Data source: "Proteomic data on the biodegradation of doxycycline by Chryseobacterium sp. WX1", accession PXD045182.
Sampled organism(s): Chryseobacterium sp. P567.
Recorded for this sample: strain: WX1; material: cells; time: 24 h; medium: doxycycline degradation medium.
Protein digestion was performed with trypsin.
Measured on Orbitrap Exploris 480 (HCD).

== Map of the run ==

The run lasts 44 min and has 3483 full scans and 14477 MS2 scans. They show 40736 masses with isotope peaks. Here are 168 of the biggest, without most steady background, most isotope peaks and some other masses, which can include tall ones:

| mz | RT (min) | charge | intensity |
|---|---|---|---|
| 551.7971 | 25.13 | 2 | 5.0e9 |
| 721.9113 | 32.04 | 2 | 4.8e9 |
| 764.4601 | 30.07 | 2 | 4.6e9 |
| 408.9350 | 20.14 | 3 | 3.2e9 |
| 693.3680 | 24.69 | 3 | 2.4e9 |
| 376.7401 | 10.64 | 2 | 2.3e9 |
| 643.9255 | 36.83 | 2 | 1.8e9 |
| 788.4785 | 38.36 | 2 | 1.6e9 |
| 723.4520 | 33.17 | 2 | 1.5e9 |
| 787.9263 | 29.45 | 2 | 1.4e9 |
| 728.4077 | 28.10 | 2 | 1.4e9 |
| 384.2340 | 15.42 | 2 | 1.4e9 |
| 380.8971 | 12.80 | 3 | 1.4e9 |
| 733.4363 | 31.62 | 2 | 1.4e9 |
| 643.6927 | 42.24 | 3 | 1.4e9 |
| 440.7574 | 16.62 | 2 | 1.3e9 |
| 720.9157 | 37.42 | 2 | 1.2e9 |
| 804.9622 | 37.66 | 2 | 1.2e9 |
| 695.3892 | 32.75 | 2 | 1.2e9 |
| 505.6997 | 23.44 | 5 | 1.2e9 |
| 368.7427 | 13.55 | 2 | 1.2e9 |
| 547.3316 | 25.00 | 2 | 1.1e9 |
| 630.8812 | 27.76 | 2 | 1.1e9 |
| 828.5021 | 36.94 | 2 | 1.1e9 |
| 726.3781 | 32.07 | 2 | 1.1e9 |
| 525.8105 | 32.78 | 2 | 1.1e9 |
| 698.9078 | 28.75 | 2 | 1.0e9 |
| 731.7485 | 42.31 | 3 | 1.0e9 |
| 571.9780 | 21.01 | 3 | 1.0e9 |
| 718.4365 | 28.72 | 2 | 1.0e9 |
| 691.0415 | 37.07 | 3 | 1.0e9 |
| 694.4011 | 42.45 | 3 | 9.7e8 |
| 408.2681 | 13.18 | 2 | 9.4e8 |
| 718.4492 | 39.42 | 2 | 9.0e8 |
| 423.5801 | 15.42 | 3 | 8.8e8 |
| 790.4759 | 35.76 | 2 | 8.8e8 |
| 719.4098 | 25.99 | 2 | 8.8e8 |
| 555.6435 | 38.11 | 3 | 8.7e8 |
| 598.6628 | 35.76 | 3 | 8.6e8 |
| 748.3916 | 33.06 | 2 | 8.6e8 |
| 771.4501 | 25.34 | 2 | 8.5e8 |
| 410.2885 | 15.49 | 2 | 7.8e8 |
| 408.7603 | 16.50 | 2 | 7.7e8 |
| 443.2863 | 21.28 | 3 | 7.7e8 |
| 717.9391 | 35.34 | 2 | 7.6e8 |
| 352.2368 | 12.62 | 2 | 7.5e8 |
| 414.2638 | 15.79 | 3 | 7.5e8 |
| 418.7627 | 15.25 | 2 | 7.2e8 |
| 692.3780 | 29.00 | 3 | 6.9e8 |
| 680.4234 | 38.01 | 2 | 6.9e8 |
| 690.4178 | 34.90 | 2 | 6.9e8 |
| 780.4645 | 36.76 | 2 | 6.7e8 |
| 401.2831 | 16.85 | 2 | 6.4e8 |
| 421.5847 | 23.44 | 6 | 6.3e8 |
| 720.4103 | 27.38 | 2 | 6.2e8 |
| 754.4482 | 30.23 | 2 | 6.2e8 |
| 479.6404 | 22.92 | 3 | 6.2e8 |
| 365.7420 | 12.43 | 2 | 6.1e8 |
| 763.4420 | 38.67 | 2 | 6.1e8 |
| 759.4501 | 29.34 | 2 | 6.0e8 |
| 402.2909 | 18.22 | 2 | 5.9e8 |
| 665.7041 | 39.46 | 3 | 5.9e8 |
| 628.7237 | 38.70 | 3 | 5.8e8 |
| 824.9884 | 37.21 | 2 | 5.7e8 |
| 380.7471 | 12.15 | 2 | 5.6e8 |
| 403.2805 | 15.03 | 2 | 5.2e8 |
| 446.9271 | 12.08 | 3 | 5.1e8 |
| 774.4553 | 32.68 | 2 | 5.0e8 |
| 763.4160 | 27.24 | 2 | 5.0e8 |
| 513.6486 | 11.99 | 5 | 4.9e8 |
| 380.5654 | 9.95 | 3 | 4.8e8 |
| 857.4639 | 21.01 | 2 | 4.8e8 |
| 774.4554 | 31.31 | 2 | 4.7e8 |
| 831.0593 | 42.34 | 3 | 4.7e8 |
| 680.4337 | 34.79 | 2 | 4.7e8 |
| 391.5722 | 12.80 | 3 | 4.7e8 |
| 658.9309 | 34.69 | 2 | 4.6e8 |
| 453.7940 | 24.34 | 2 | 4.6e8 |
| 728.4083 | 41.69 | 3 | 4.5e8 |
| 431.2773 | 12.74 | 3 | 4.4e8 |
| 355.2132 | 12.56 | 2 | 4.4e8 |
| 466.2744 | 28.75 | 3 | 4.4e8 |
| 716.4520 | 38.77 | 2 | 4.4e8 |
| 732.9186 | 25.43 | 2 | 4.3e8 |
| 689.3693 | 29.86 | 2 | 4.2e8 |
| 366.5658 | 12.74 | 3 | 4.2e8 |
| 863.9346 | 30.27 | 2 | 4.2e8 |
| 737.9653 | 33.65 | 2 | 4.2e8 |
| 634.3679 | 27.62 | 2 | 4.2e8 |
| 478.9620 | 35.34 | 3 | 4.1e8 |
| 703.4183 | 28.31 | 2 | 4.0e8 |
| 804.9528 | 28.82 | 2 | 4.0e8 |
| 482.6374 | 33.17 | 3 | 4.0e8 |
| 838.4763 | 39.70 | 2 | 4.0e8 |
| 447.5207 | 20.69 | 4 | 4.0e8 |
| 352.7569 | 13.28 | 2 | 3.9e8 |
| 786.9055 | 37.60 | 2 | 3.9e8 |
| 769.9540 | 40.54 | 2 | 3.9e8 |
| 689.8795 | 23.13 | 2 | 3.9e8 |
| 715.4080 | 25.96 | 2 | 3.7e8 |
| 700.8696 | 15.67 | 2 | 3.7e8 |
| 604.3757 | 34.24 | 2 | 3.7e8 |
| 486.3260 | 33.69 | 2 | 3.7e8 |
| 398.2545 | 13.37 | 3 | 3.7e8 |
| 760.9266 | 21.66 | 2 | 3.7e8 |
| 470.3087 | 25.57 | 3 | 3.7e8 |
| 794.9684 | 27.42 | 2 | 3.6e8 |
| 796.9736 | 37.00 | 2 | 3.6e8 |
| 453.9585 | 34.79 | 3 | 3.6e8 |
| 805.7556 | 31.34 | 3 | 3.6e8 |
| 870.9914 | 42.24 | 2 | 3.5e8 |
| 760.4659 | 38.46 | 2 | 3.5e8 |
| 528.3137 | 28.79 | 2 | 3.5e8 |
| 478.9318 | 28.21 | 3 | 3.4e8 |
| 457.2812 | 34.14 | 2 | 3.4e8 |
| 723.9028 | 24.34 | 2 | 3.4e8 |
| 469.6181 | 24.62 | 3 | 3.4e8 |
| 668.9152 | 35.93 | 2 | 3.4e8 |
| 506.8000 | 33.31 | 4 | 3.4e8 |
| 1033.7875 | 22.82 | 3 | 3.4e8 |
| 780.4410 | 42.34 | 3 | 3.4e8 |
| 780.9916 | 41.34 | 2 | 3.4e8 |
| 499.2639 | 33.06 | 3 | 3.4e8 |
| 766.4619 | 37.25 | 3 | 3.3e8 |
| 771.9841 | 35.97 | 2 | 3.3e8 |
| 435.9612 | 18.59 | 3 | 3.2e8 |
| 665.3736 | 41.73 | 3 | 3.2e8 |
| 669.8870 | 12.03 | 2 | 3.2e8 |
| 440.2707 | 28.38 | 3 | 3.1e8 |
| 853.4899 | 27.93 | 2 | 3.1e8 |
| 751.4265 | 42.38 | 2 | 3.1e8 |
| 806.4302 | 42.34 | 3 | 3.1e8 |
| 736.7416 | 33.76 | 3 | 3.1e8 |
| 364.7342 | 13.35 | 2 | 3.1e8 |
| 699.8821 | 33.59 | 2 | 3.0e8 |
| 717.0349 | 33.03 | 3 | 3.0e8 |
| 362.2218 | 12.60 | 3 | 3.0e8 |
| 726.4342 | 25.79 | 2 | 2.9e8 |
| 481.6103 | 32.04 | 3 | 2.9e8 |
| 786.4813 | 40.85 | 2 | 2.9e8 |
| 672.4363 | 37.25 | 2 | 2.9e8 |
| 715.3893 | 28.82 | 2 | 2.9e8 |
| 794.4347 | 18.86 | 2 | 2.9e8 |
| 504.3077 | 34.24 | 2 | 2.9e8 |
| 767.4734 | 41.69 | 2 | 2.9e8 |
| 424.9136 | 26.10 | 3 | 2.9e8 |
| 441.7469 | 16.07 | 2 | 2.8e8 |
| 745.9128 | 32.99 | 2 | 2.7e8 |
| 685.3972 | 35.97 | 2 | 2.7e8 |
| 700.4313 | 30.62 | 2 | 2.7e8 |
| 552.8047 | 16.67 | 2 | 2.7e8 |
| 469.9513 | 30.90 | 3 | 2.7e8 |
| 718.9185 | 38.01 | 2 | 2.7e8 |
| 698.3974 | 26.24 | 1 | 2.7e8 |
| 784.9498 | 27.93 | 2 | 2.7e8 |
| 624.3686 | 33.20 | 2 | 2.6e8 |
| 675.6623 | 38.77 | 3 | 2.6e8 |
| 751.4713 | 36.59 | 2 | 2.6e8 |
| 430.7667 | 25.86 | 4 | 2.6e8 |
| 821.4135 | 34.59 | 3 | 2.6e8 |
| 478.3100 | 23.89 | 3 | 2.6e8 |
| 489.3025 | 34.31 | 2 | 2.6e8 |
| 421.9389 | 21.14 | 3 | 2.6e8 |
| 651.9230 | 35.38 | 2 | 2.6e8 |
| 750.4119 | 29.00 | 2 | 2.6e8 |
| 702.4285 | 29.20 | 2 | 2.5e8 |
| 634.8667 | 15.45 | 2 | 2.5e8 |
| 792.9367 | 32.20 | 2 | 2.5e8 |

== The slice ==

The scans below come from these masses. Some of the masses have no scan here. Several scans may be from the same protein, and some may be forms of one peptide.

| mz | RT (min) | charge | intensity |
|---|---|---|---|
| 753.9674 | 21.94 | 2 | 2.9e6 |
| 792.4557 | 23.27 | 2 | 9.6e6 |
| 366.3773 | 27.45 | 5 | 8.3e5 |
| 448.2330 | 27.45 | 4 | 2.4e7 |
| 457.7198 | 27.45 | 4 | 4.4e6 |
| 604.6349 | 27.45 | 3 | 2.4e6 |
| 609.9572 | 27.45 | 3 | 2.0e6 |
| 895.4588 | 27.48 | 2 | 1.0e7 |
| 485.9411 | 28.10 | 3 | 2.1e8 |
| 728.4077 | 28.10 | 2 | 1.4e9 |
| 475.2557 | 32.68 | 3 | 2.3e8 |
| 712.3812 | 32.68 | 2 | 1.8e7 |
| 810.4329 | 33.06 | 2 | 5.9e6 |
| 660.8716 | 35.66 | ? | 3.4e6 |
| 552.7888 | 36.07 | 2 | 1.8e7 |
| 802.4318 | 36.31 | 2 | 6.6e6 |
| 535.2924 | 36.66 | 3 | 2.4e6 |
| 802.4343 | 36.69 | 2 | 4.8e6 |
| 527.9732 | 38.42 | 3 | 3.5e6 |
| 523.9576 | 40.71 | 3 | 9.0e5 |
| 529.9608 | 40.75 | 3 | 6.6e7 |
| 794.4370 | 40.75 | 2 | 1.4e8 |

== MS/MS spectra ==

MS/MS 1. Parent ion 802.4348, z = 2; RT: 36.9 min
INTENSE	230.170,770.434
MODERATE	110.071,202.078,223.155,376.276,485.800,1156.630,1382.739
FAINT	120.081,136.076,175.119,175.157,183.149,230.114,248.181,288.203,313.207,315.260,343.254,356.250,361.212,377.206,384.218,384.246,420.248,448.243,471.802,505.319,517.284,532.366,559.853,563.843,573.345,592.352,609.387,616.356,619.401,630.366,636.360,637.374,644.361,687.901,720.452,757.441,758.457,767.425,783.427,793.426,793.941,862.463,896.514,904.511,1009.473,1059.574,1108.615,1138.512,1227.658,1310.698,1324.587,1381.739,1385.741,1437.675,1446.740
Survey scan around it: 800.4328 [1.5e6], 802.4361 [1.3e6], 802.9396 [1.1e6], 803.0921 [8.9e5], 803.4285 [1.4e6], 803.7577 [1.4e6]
Proposed sequence: (tmt)-M(ox)APYIFMEK(tmt)
Confidence: 0.99
Protein: Small ribosomal subunit protein uS2 (rpsB, A0A411DHX8, Chryseobacterium indologenes)
What each peak is: imm F 120.081, imm Y 136.076, cleaved tag 230.170, y1 376.276, b1 377.206, b2-CH4SO 384.246, a2 420.248, b2 448.243, y2 505.319, y3 636.360, b4-CH4SO 644.361, b5-CH4SO 757.441, precursor-CH4SO++ 770.434, y4 783.427, precursor-H2O++ 793.426, y5 896.514, b6-CH4SO 904.511, y6 1059.574, y7 1156.630, y8 1227.658

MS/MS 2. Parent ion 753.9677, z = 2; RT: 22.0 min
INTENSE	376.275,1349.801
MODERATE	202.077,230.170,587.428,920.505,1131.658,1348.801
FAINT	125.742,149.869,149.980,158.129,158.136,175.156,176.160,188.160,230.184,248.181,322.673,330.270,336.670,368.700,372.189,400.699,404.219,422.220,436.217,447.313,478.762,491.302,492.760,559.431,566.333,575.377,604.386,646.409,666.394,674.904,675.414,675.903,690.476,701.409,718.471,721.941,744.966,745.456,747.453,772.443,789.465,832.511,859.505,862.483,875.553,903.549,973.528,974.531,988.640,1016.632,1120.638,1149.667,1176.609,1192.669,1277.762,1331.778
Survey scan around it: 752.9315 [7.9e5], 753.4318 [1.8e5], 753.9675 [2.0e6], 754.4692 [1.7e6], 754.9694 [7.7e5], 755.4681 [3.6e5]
Proposed sequence: (tmt)-K(tmt)MNAIDK(tmt)
Confidence: 0.99
Protein: Small ribosomal subunit protein uS2 (rpsB, A0A411DHX8, Chryseobacterium indologenes)
What each peak is: cleaved tag 230.170, y1 376.275, y2 491.302, a1 559.431, b6++ 566.333, b1 587.428, y3 604.386, a2 690.476, b2 718.471, precursor-H2O++ 744.966, precursor-NH3++ 745.456, y5-NH3 772.443, y5 789.465, b3 832.511, a4 875.553, b4 903.549, y6 920.505, a5 988.640, b5 1016.632, b6 1131.658
Probable second peptide in the scan: (tmt)-TM(ox)GHAGAIVGGAEDTAQAK(tmt) [z=3] - y2 447.313, y4 646.409, y5 747.453, y6 862.483, y10 1176.609

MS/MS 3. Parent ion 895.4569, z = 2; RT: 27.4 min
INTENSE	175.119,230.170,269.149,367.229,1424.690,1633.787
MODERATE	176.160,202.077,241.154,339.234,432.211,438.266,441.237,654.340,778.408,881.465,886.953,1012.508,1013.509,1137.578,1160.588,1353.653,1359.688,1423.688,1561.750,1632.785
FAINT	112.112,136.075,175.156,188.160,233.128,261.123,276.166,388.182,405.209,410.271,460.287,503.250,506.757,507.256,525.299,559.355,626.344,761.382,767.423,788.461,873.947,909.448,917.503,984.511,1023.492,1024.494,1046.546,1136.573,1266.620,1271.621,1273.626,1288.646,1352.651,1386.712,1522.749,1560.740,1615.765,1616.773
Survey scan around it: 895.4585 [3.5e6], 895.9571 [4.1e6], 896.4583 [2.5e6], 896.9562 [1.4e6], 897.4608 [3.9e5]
Proposed sequence: (tmt)-HASELNMPYITER
Confidence: 0.99
Protein: Small ribosomal subunit protein uS2 (rpsB, A0A411DHX8, Chryseobacterium indologenes)
What each peak is: imm Y 136.075, y1 175.119, cleaved tag 230.170, a1 339.234, b1 367.229, y3-NH3 388.182, y3 405.209, a2 410.271, b2 438.266, b6++ 441.237, y8-H2O++ 503.250, b7++ 506.757, b7++ isotope 507.256, b3 525.299, a4 626.344, b4 654.340, y6-NH3 761.382, b5 767.423, y6 778.408, b6 881.465, precursor-NH3++ 886.953, y7 909.448, a7 984.511, b7 1012.508, b7 isotope 1013.509, y8 1023.492, y9 1136.573, y11 1352.651, y12 1423.688

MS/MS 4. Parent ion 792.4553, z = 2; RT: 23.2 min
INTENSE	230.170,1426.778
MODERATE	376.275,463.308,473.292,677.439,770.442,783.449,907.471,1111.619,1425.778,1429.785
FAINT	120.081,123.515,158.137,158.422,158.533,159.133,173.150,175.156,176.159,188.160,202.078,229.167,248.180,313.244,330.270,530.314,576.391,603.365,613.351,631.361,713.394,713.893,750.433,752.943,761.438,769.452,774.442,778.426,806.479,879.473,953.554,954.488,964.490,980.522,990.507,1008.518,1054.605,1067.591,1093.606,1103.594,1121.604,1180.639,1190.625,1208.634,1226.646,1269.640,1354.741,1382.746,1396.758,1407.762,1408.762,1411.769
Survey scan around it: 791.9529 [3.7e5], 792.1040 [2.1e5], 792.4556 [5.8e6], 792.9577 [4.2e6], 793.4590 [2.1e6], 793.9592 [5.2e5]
Proposed sequence: K(tmt)DGTFETLSK(tmt)
Confidence: 0.95
Protein: Small ribosomal subunit protein uS2 (rpsB, A0A411DHX8, Chryseobacterium indologenes)
What each peak is: imm F 120.081, cleaved tag 230.170, a1 330.270, y1 376.275, y2 463.308, b2 473.292, b3 530.314, y3 576.391, a4 603.365, b4-H2O 613.351, b4 631.361, y4 677.439, a5 750.433, b5 778.426, precursor-H2O++ 783.449, y5 806.479, a6 879.473, b6 907.471, y6 953.554, a7 980.522, b7-H2O 990.507, b7 1008.518, y7 1054.605, y8-H2O 1093.606, b8-H2O 1103.594, y8 1111.619, b8 1121.604, a9 1180.639, b9-H2O 1190.625, b9 1208.634, y9 1226.646

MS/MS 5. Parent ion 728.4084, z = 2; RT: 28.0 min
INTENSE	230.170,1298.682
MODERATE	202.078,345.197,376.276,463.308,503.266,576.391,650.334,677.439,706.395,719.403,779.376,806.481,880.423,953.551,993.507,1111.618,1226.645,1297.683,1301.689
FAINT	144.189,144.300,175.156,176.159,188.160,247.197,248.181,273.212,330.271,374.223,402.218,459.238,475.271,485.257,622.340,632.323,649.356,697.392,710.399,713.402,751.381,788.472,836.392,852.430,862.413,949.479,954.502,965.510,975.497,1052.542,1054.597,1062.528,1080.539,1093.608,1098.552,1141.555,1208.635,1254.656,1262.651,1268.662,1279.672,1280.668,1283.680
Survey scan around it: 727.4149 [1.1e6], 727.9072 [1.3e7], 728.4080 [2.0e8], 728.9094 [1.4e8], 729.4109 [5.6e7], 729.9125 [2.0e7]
Against scan 4, the neutral mass is about 128.09 Da lighter. Shared peaks include scan 4's y1, y2, y3, y4, y5, y6, y7 and y8. Moved by the same mass: scan 4's b2 to 345.197 (b1 here), b3 to 402.218 (b2 here), b4 to 503.266 (b3 here), b5 to 650.334 (b4 here), b6 to 779.376 (b5 here).
Proposed sequence: (tmt)-DGTFETLSK(tmt)
Confidence: 0.99
Protein: Small ribosomal subunit protein uS2 (rpsB, A0A411DHX8, Chryseobacterium indologenes)
What each peak is: cleaved tag 230.170, b1 345.197, a2 374.223, y1 376.276, b2 402.218, y2 463.308, a3 475.271, b3-H2O 485.257, b3 503.266, y3 576.391, a4 622.340, b4-H2O 632.323, b4 650.334, y4 677.439, precursor-H2O++ 719.403, a5 751.381, b5 779.376, y5-H2O 788.472, y5 806.481, a6 852.430, b6-H2O 862.413, b6 880.423, y6 953.551, a7 965.510, b7-H2O 975.497, b7 993.507, a8 1052.542, y7 1054.597, b8-H2O 1062.528, b8 1080.539, y8-H2O 1093.608, y8 1111.618

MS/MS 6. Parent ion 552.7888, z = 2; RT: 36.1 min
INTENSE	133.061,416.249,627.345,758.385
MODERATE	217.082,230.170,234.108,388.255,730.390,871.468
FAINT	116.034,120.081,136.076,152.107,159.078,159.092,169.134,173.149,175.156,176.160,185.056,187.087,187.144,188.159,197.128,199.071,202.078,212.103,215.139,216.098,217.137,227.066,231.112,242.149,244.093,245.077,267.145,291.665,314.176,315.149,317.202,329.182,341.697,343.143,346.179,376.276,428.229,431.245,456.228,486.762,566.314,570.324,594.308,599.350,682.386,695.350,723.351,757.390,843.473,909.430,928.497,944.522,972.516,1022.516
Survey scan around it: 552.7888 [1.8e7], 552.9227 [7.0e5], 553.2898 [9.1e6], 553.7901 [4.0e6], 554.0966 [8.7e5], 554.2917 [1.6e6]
Proposed sequence: (tmt)-WPGGMLTN
Confidence: 0.99
Protein: Small ribosomal subunit protein uS2 (rpsB, A0A411DHX8, Chryseobacterium indologenes)
What each peak is: y1-NH3 116.034, y1 133.061, imm W 159.092, internal-LT-CO 187.144, internal-LT-H2O 197.128, internal-PGG 212.103, internal-LT 215.139, y2-H2O 216.098, y2-NH3 217.082, cleaved tag 230.170, y2 234.108, y3-H2O 329.182, internal-PGGM 343.143, internal-MLT 346.179, a1 388.255, b1 416.249, internal-PGGML 456.228, b3 570.324, a4 599.350, b4 627.345, a5 730.390, b5 758.385, a6 843.473, b6 871.468, a7 944.522, b7 972.516

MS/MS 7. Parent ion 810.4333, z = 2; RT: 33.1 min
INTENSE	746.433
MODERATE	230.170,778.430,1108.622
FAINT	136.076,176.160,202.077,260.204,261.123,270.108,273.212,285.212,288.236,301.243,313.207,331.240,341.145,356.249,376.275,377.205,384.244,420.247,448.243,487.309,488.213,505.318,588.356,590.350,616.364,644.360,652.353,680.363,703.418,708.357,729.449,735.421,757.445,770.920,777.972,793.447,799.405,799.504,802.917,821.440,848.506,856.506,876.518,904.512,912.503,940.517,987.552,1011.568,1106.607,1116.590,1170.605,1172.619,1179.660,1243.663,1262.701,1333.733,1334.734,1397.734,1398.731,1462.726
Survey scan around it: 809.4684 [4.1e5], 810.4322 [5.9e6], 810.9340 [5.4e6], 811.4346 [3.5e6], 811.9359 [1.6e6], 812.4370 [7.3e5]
Against scan 1, this peptide measures about 16.00 Da heavier. Shared peaks include scan 1's b1, b2, y1 and y2. Moved by the same mass: scan 1's y3 to 652.353, y5 to 912.503, y7 to 1172.619, y8 to 1243.663.
Proposed sequence: (tmt)-M(ox)APYIFM(ox)EK(tmt)
Confidence: 0.90
Protein: Small ribosomal subunit protein uS2 (rpsB, A0A411DHX8, Chryseobacterium indologenes)
What each peak is: imm Y 136.076, cleaved tag 230.170, y1 376.275, b1 377.205, b2-CH4SO 384.244, a2 420.247, b2 448.243, y2-H2O 487.309, y2 505.318, y3-CH4SO 588.356, b4-CH4SO 644.360, y3 652.353, a4 680.363, b4 708.357, y4-CH4SO 735.421, b5-CH4SO 757.445, precursor-CH4SO++ 778.430, a5 793.447, b5 821.440, y5-CH4SO 848.506, b6-CH4SO 904.512, y5 912.503, y6-CH4SO 1011.568, y7-CH4SO 1108.622, y7 1172.619, y8-CH4SO 1179.660, y8 1243.663

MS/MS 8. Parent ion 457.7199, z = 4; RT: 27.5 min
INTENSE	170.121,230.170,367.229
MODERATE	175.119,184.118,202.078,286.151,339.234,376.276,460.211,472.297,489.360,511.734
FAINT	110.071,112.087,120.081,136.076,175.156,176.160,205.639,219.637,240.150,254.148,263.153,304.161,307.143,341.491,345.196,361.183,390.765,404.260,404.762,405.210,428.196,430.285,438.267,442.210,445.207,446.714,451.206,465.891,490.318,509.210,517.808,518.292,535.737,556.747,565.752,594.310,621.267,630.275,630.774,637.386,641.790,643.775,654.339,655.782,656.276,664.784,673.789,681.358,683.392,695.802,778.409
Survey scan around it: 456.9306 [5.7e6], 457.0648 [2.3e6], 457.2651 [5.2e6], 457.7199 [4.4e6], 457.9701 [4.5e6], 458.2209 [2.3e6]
Against scan 3, this peptide measures about 37.95 Da heavier. Recurring here: scan 3's b1, b2, y1, y3 and y6. Shifted by that mass, divided by the ion's charge: that scan's b6++ to 460.211.
Proposed sequence: (tmt)-HASELNMPYITER, carrying a calcium ion in place of two protons (+37.947 Da) at an undetermined site
Confidence: 0.90
Protein: Small ribosomal subunit protein uS2 (rpsB, A0A411DHX8, Chryseobacterium indologenes)
What each peak is: imm H 110.071, imm R-NH3 112.087, imm Y 136.076, y1 175.119, b1++ 184.118, b2++ 219.637, cleaved tag 230.170, b3-H2O++ 254.148, b3++ 263.153, y2-H2O 286.151, y2 304.161, a1 339.234, b1 367.229, y3 405.210, b2 438.267, y7-NH3++ 446.714, b6-H2O++ 451.206, b6++ 460.211, y4 518.292, y10-NH3++ 643.775, y5 681.358, y11++ 695.802, y6 778.409

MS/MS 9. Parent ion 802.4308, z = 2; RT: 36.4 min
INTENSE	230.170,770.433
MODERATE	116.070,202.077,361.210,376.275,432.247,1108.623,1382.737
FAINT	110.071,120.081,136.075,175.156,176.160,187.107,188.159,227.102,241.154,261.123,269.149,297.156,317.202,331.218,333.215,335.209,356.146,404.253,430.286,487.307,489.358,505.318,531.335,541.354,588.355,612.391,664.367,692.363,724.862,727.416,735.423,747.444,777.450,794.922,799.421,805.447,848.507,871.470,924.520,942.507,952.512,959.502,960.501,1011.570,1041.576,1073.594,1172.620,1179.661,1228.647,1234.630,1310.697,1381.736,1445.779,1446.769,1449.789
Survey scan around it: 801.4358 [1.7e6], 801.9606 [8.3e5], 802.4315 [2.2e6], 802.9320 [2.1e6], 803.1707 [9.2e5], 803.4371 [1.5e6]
Compared with scan 7, this peptide measures about 16.01 Da lighter. Shared peaks include scan 7's y1, y2 and y7. Moved by the same mass: scan 7's b1 to 361.210, b2 to 432.247, b4 to 692.363, b5 to 805.447.
Proposed sequence: (tmt)-MAPYIFM(ox)EK(tmt)
Confidence: 0.99
Protein: Small ribosomal subunit protein uS2 (rpsB, A0A411DHX8, Chryseobacterium indologenes)
What each peak is: imm F 120.081, imm Y 136.075, cleaved tag 230.170, a1 333.215, b1 361.210, y1 376.275, a2 404.253, b2 432.247, y2-H2O 487.307, y2 505.318, y3-CH4SO 588.355, a4 664.367, b4 692.363, y4-CH4SO 735.423, precursor-CH4SO++ 770.433, a5 777.450, y4 799.421, b5 805.447, y5-CH4SO 848.507, a6 924.520, b6 952.512, y6-CH4SO 1011.570, y7-CH4SO 1108.623, y7 1172.620, y8-CH4SO 1179.661

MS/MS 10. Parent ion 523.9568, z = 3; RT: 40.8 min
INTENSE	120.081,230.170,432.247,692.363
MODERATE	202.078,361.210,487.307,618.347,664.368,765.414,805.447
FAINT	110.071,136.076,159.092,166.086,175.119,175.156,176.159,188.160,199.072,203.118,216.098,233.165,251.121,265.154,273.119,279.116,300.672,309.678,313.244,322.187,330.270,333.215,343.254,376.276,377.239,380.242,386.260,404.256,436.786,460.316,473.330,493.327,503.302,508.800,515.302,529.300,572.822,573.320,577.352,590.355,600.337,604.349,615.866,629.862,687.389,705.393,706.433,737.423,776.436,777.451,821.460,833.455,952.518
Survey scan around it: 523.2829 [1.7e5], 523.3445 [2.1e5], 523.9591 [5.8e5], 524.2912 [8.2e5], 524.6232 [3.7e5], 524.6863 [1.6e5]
Compared with scan 9, this peptide measures about 34.00 Da lighter. Shared peaks include scan 9's b1, b2, b4, b5, b6 and y1. Moved by the same mass: scan 9's y4 to 765.414.
Proposed sequence: (tmt)-MAPYIFME(-h2o)K(tmt)
Confidence: 0.90
Protein: Small ribosomal subunit protein uS2 (rpsB, A0A411DHX8, Chryseobacterium indologenes)
What each peak is: imm F 120.081, imm Y 136.076, cleaved tag 230.170, internal-FM-CO 251.121, internal-FM 279.116, y3-H2O++ 300.672, y3++ 309.678, a1 333.215, b1 361.210, y1 376.276, a2 404.256, b2 432.247, y2 487.307, b3 529.300, y3-H2O 600.337, y3 618.347, a4 664.368, b4 692.363, y4 765.414, a5 777.451, b5 805.447, b6 952.518

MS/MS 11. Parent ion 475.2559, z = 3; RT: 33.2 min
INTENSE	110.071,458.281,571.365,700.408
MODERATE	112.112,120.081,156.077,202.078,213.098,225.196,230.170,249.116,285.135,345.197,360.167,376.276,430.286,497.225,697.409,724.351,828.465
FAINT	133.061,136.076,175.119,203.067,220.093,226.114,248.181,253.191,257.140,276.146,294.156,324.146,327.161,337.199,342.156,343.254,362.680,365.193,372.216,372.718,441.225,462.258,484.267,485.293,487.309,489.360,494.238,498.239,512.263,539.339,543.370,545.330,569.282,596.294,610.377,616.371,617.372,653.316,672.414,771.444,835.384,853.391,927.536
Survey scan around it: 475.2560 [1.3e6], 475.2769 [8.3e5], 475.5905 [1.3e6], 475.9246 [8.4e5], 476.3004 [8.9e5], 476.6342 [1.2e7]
Proposed sequence: (tmt)-DLLEAGVHFGH
Confidence: 0.99
Protein: Small ribosomal subunit protein uS2 (rpsB, A0A411DHX8, Chryseobacterium indologenes)
What each peak is: imm H 110.071, imm F 120.081, y1 156.077, y2 213.098, cleaved tag 230.170, y4++ 249.116, y8+++ 285.135, internal-GVH 294.156, y6++ 327.161, y3-H2O 342.156, b1 345.197, y3 360.167, y7++ 362.680, internal-AGVH 365.193, a2 430.286, internal-GVHF 441.225, b2 458.281, y4 497.225, a3 543.370, b3 571.365, y5 596.294, y6 653.316, a4 672.414, b4 700.408, y7 724.351, b5 771.444, b6 828.465, y8-H2O 835.384, y8 853.391, b7 927.536

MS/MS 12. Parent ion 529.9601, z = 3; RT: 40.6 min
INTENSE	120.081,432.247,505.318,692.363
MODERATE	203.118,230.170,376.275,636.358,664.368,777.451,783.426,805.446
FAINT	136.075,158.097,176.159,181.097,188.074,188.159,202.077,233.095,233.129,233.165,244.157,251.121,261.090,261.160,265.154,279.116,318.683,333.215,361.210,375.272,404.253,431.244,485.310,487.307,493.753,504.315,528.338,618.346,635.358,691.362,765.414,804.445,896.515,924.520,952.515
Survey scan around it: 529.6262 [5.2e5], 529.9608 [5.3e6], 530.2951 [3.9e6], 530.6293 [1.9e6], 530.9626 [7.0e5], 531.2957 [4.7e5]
Against scan 9, the neutral mass is about 15.99 Da lighter. Shared peaks include that scan's b1, b2, b4, b5, b6, y1 and y2. Moved by the same mass: scan 9's y4 to 783.426.
Proposed sequence: (tmt)-MAPYIFMEK(tmt)
Confidence: 0.99
Protein: Small ribosomal subunit protein uS2 (rpsB, A0A411DHX8, Chryseobacterium indologenes)
What each peak is: imm F 120.081, imm Y 136.075, cleaved tag 230.170, internal-ME-CO 233.095, internal-IF-CO 233.165, y2-H2O++ 244.157, internal-FM-CO 251.121, internal-ME 261.090, internal-IF 261.160, internal-FM 279.116, y3++ 318.683, a1 333.215, b1 361.210, y1 376.275, a2 404.253, b2 432.247, y2-H2O 487.307, y2 505.318, y3-H2O 618.346, y3 636.358, a4 664.368, b4 692.363, y4-H2O 765.414, a5 777.451, y4 783.426, b5 805.446, y5 896.515, a6 924.520, b6 952.515

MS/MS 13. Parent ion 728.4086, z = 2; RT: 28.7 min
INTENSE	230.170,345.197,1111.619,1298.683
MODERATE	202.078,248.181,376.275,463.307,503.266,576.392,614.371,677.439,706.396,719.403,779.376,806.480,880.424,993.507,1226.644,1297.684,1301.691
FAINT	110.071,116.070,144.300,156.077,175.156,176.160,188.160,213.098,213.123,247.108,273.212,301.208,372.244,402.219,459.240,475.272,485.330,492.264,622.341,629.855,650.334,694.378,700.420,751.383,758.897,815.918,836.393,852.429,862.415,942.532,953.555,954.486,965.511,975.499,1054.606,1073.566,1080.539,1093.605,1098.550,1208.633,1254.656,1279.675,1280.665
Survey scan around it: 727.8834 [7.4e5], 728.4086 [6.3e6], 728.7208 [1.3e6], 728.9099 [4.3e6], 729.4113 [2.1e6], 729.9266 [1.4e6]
Same precursor as scan 5. Recurring here: that scan's y1, y2, y3, y4, y5, y6, y7 and y8.
Proposed sequence: (tmt)-DGTFETLSK(tmt)
Confidence: 0.99
Protein: Small ribosomal subunit protein uS2 (rpsB, A0A411DHX8, Chryseobacterium indologenes)
What each peak is: cleaved tag 230.170, b1 345.197, y1 376.275, b2 402.219, y2 463.307, a3 475.272, b3 503.266, y3 576.392, a4 622.341, b4 650.334, y4 677.439, precursor-H2O++ 719.403, a5 751.383, b5 779.376, y5 806.480, a6 852.429, b6-H2O 862.415, b6 880.424, y6 953.555, a7 965.511, b7-H2O 975.499, b7 993.507, y7 1054.606, b8 1080.539, y8-H2O 1093.605, y8 1111.619

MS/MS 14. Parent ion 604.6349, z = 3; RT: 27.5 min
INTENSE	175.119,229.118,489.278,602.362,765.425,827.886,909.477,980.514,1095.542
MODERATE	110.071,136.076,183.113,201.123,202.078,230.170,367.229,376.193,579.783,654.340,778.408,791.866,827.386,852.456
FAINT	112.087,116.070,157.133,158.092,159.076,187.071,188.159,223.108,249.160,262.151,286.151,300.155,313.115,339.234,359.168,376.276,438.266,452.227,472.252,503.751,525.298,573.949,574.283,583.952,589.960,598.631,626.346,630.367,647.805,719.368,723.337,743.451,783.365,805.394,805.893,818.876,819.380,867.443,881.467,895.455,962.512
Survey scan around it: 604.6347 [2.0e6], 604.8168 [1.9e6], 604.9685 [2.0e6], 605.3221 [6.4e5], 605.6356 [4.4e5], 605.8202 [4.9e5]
Proposed sequence: no confident match

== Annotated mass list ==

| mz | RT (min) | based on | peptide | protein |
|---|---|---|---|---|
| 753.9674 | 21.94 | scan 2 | (tmt)-K(tmt)MNAIDK(tmt) | rpsB |
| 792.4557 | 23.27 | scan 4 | K(tmt)DGTFETLSK(tmt) | rpsB |
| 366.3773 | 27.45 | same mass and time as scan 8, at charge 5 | (tmt)-HASELNMPYITER with a calcium ion in place of two protons (+37.947 Da) (unlocalised) | rpsB |
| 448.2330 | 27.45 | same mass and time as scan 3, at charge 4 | (tmt)-HASELNMPYITER | rpsB |
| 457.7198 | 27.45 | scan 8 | (tmt)-HASELNMPYITER + a calcium ion in place of two protons (+37.947 Da) (site open) | rpsB |
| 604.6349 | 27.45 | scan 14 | unknown | - |
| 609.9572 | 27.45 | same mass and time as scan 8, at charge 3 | (tmt)-HASELNMPYITER with a calcium ion in place of two protons (+37.947 Da) (unlocalised) | rpsB |
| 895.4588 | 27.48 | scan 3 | (tmt)-HASELNMPYITER | rpsB |
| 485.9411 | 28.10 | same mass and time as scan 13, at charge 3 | (tmt)-DGTFETLSK(tmt) | rpsB |
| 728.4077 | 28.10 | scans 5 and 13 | (tmt)-DGTFETLSK(tmt) | rpsB |
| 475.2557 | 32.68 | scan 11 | (tmt)-DLLEAGVHFGH | rpsB |
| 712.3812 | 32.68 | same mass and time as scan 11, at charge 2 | (tmt)-DLLEAGVHFGH | rpsB |
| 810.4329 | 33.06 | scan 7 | (tmt)-M(ox)APYIFM(ox)EK(tmt) | rpsB |
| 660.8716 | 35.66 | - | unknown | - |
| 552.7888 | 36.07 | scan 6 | (tmt)-WPGGMLTN | rpsB |
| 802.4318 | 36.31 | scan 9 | (tmt)-MAPYIFM(ox)EK(tmt) | rpsB |
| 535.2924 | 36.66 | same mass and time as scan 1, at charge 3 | (tmt)-M(ox)APYIFMEK(tmt) | rpsB |
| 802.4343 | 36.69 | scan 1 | (tmt)-M(ox)APYIFMEK(tmt) | rpsB |
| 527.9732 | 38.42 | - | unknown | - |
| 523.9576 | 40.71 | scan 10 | (tmt)-MAPYIFME(-h2o)K(tmt) | rpsB |
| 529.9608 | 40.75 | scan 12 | (tmt)-MAPYIFMEK(tmt) | rpsB |
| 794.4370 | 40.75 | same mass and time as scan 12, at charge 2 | (tmt)-MAPYIFMEK(tmt) | rpsB |

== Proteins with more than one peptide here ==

- Scans 1, 2, 3, 4, 5, 6, 7, 8, 9, 10, 11, 12 and 13: 7 peptides of Small ribosomal subunit protein uS2 (rpsB, A0A411DHX8, Chryseobacterium indologenes). These scans cover residues 8-18, 27-35, 83-103, 113-119 and 122-131 of its 253 residues.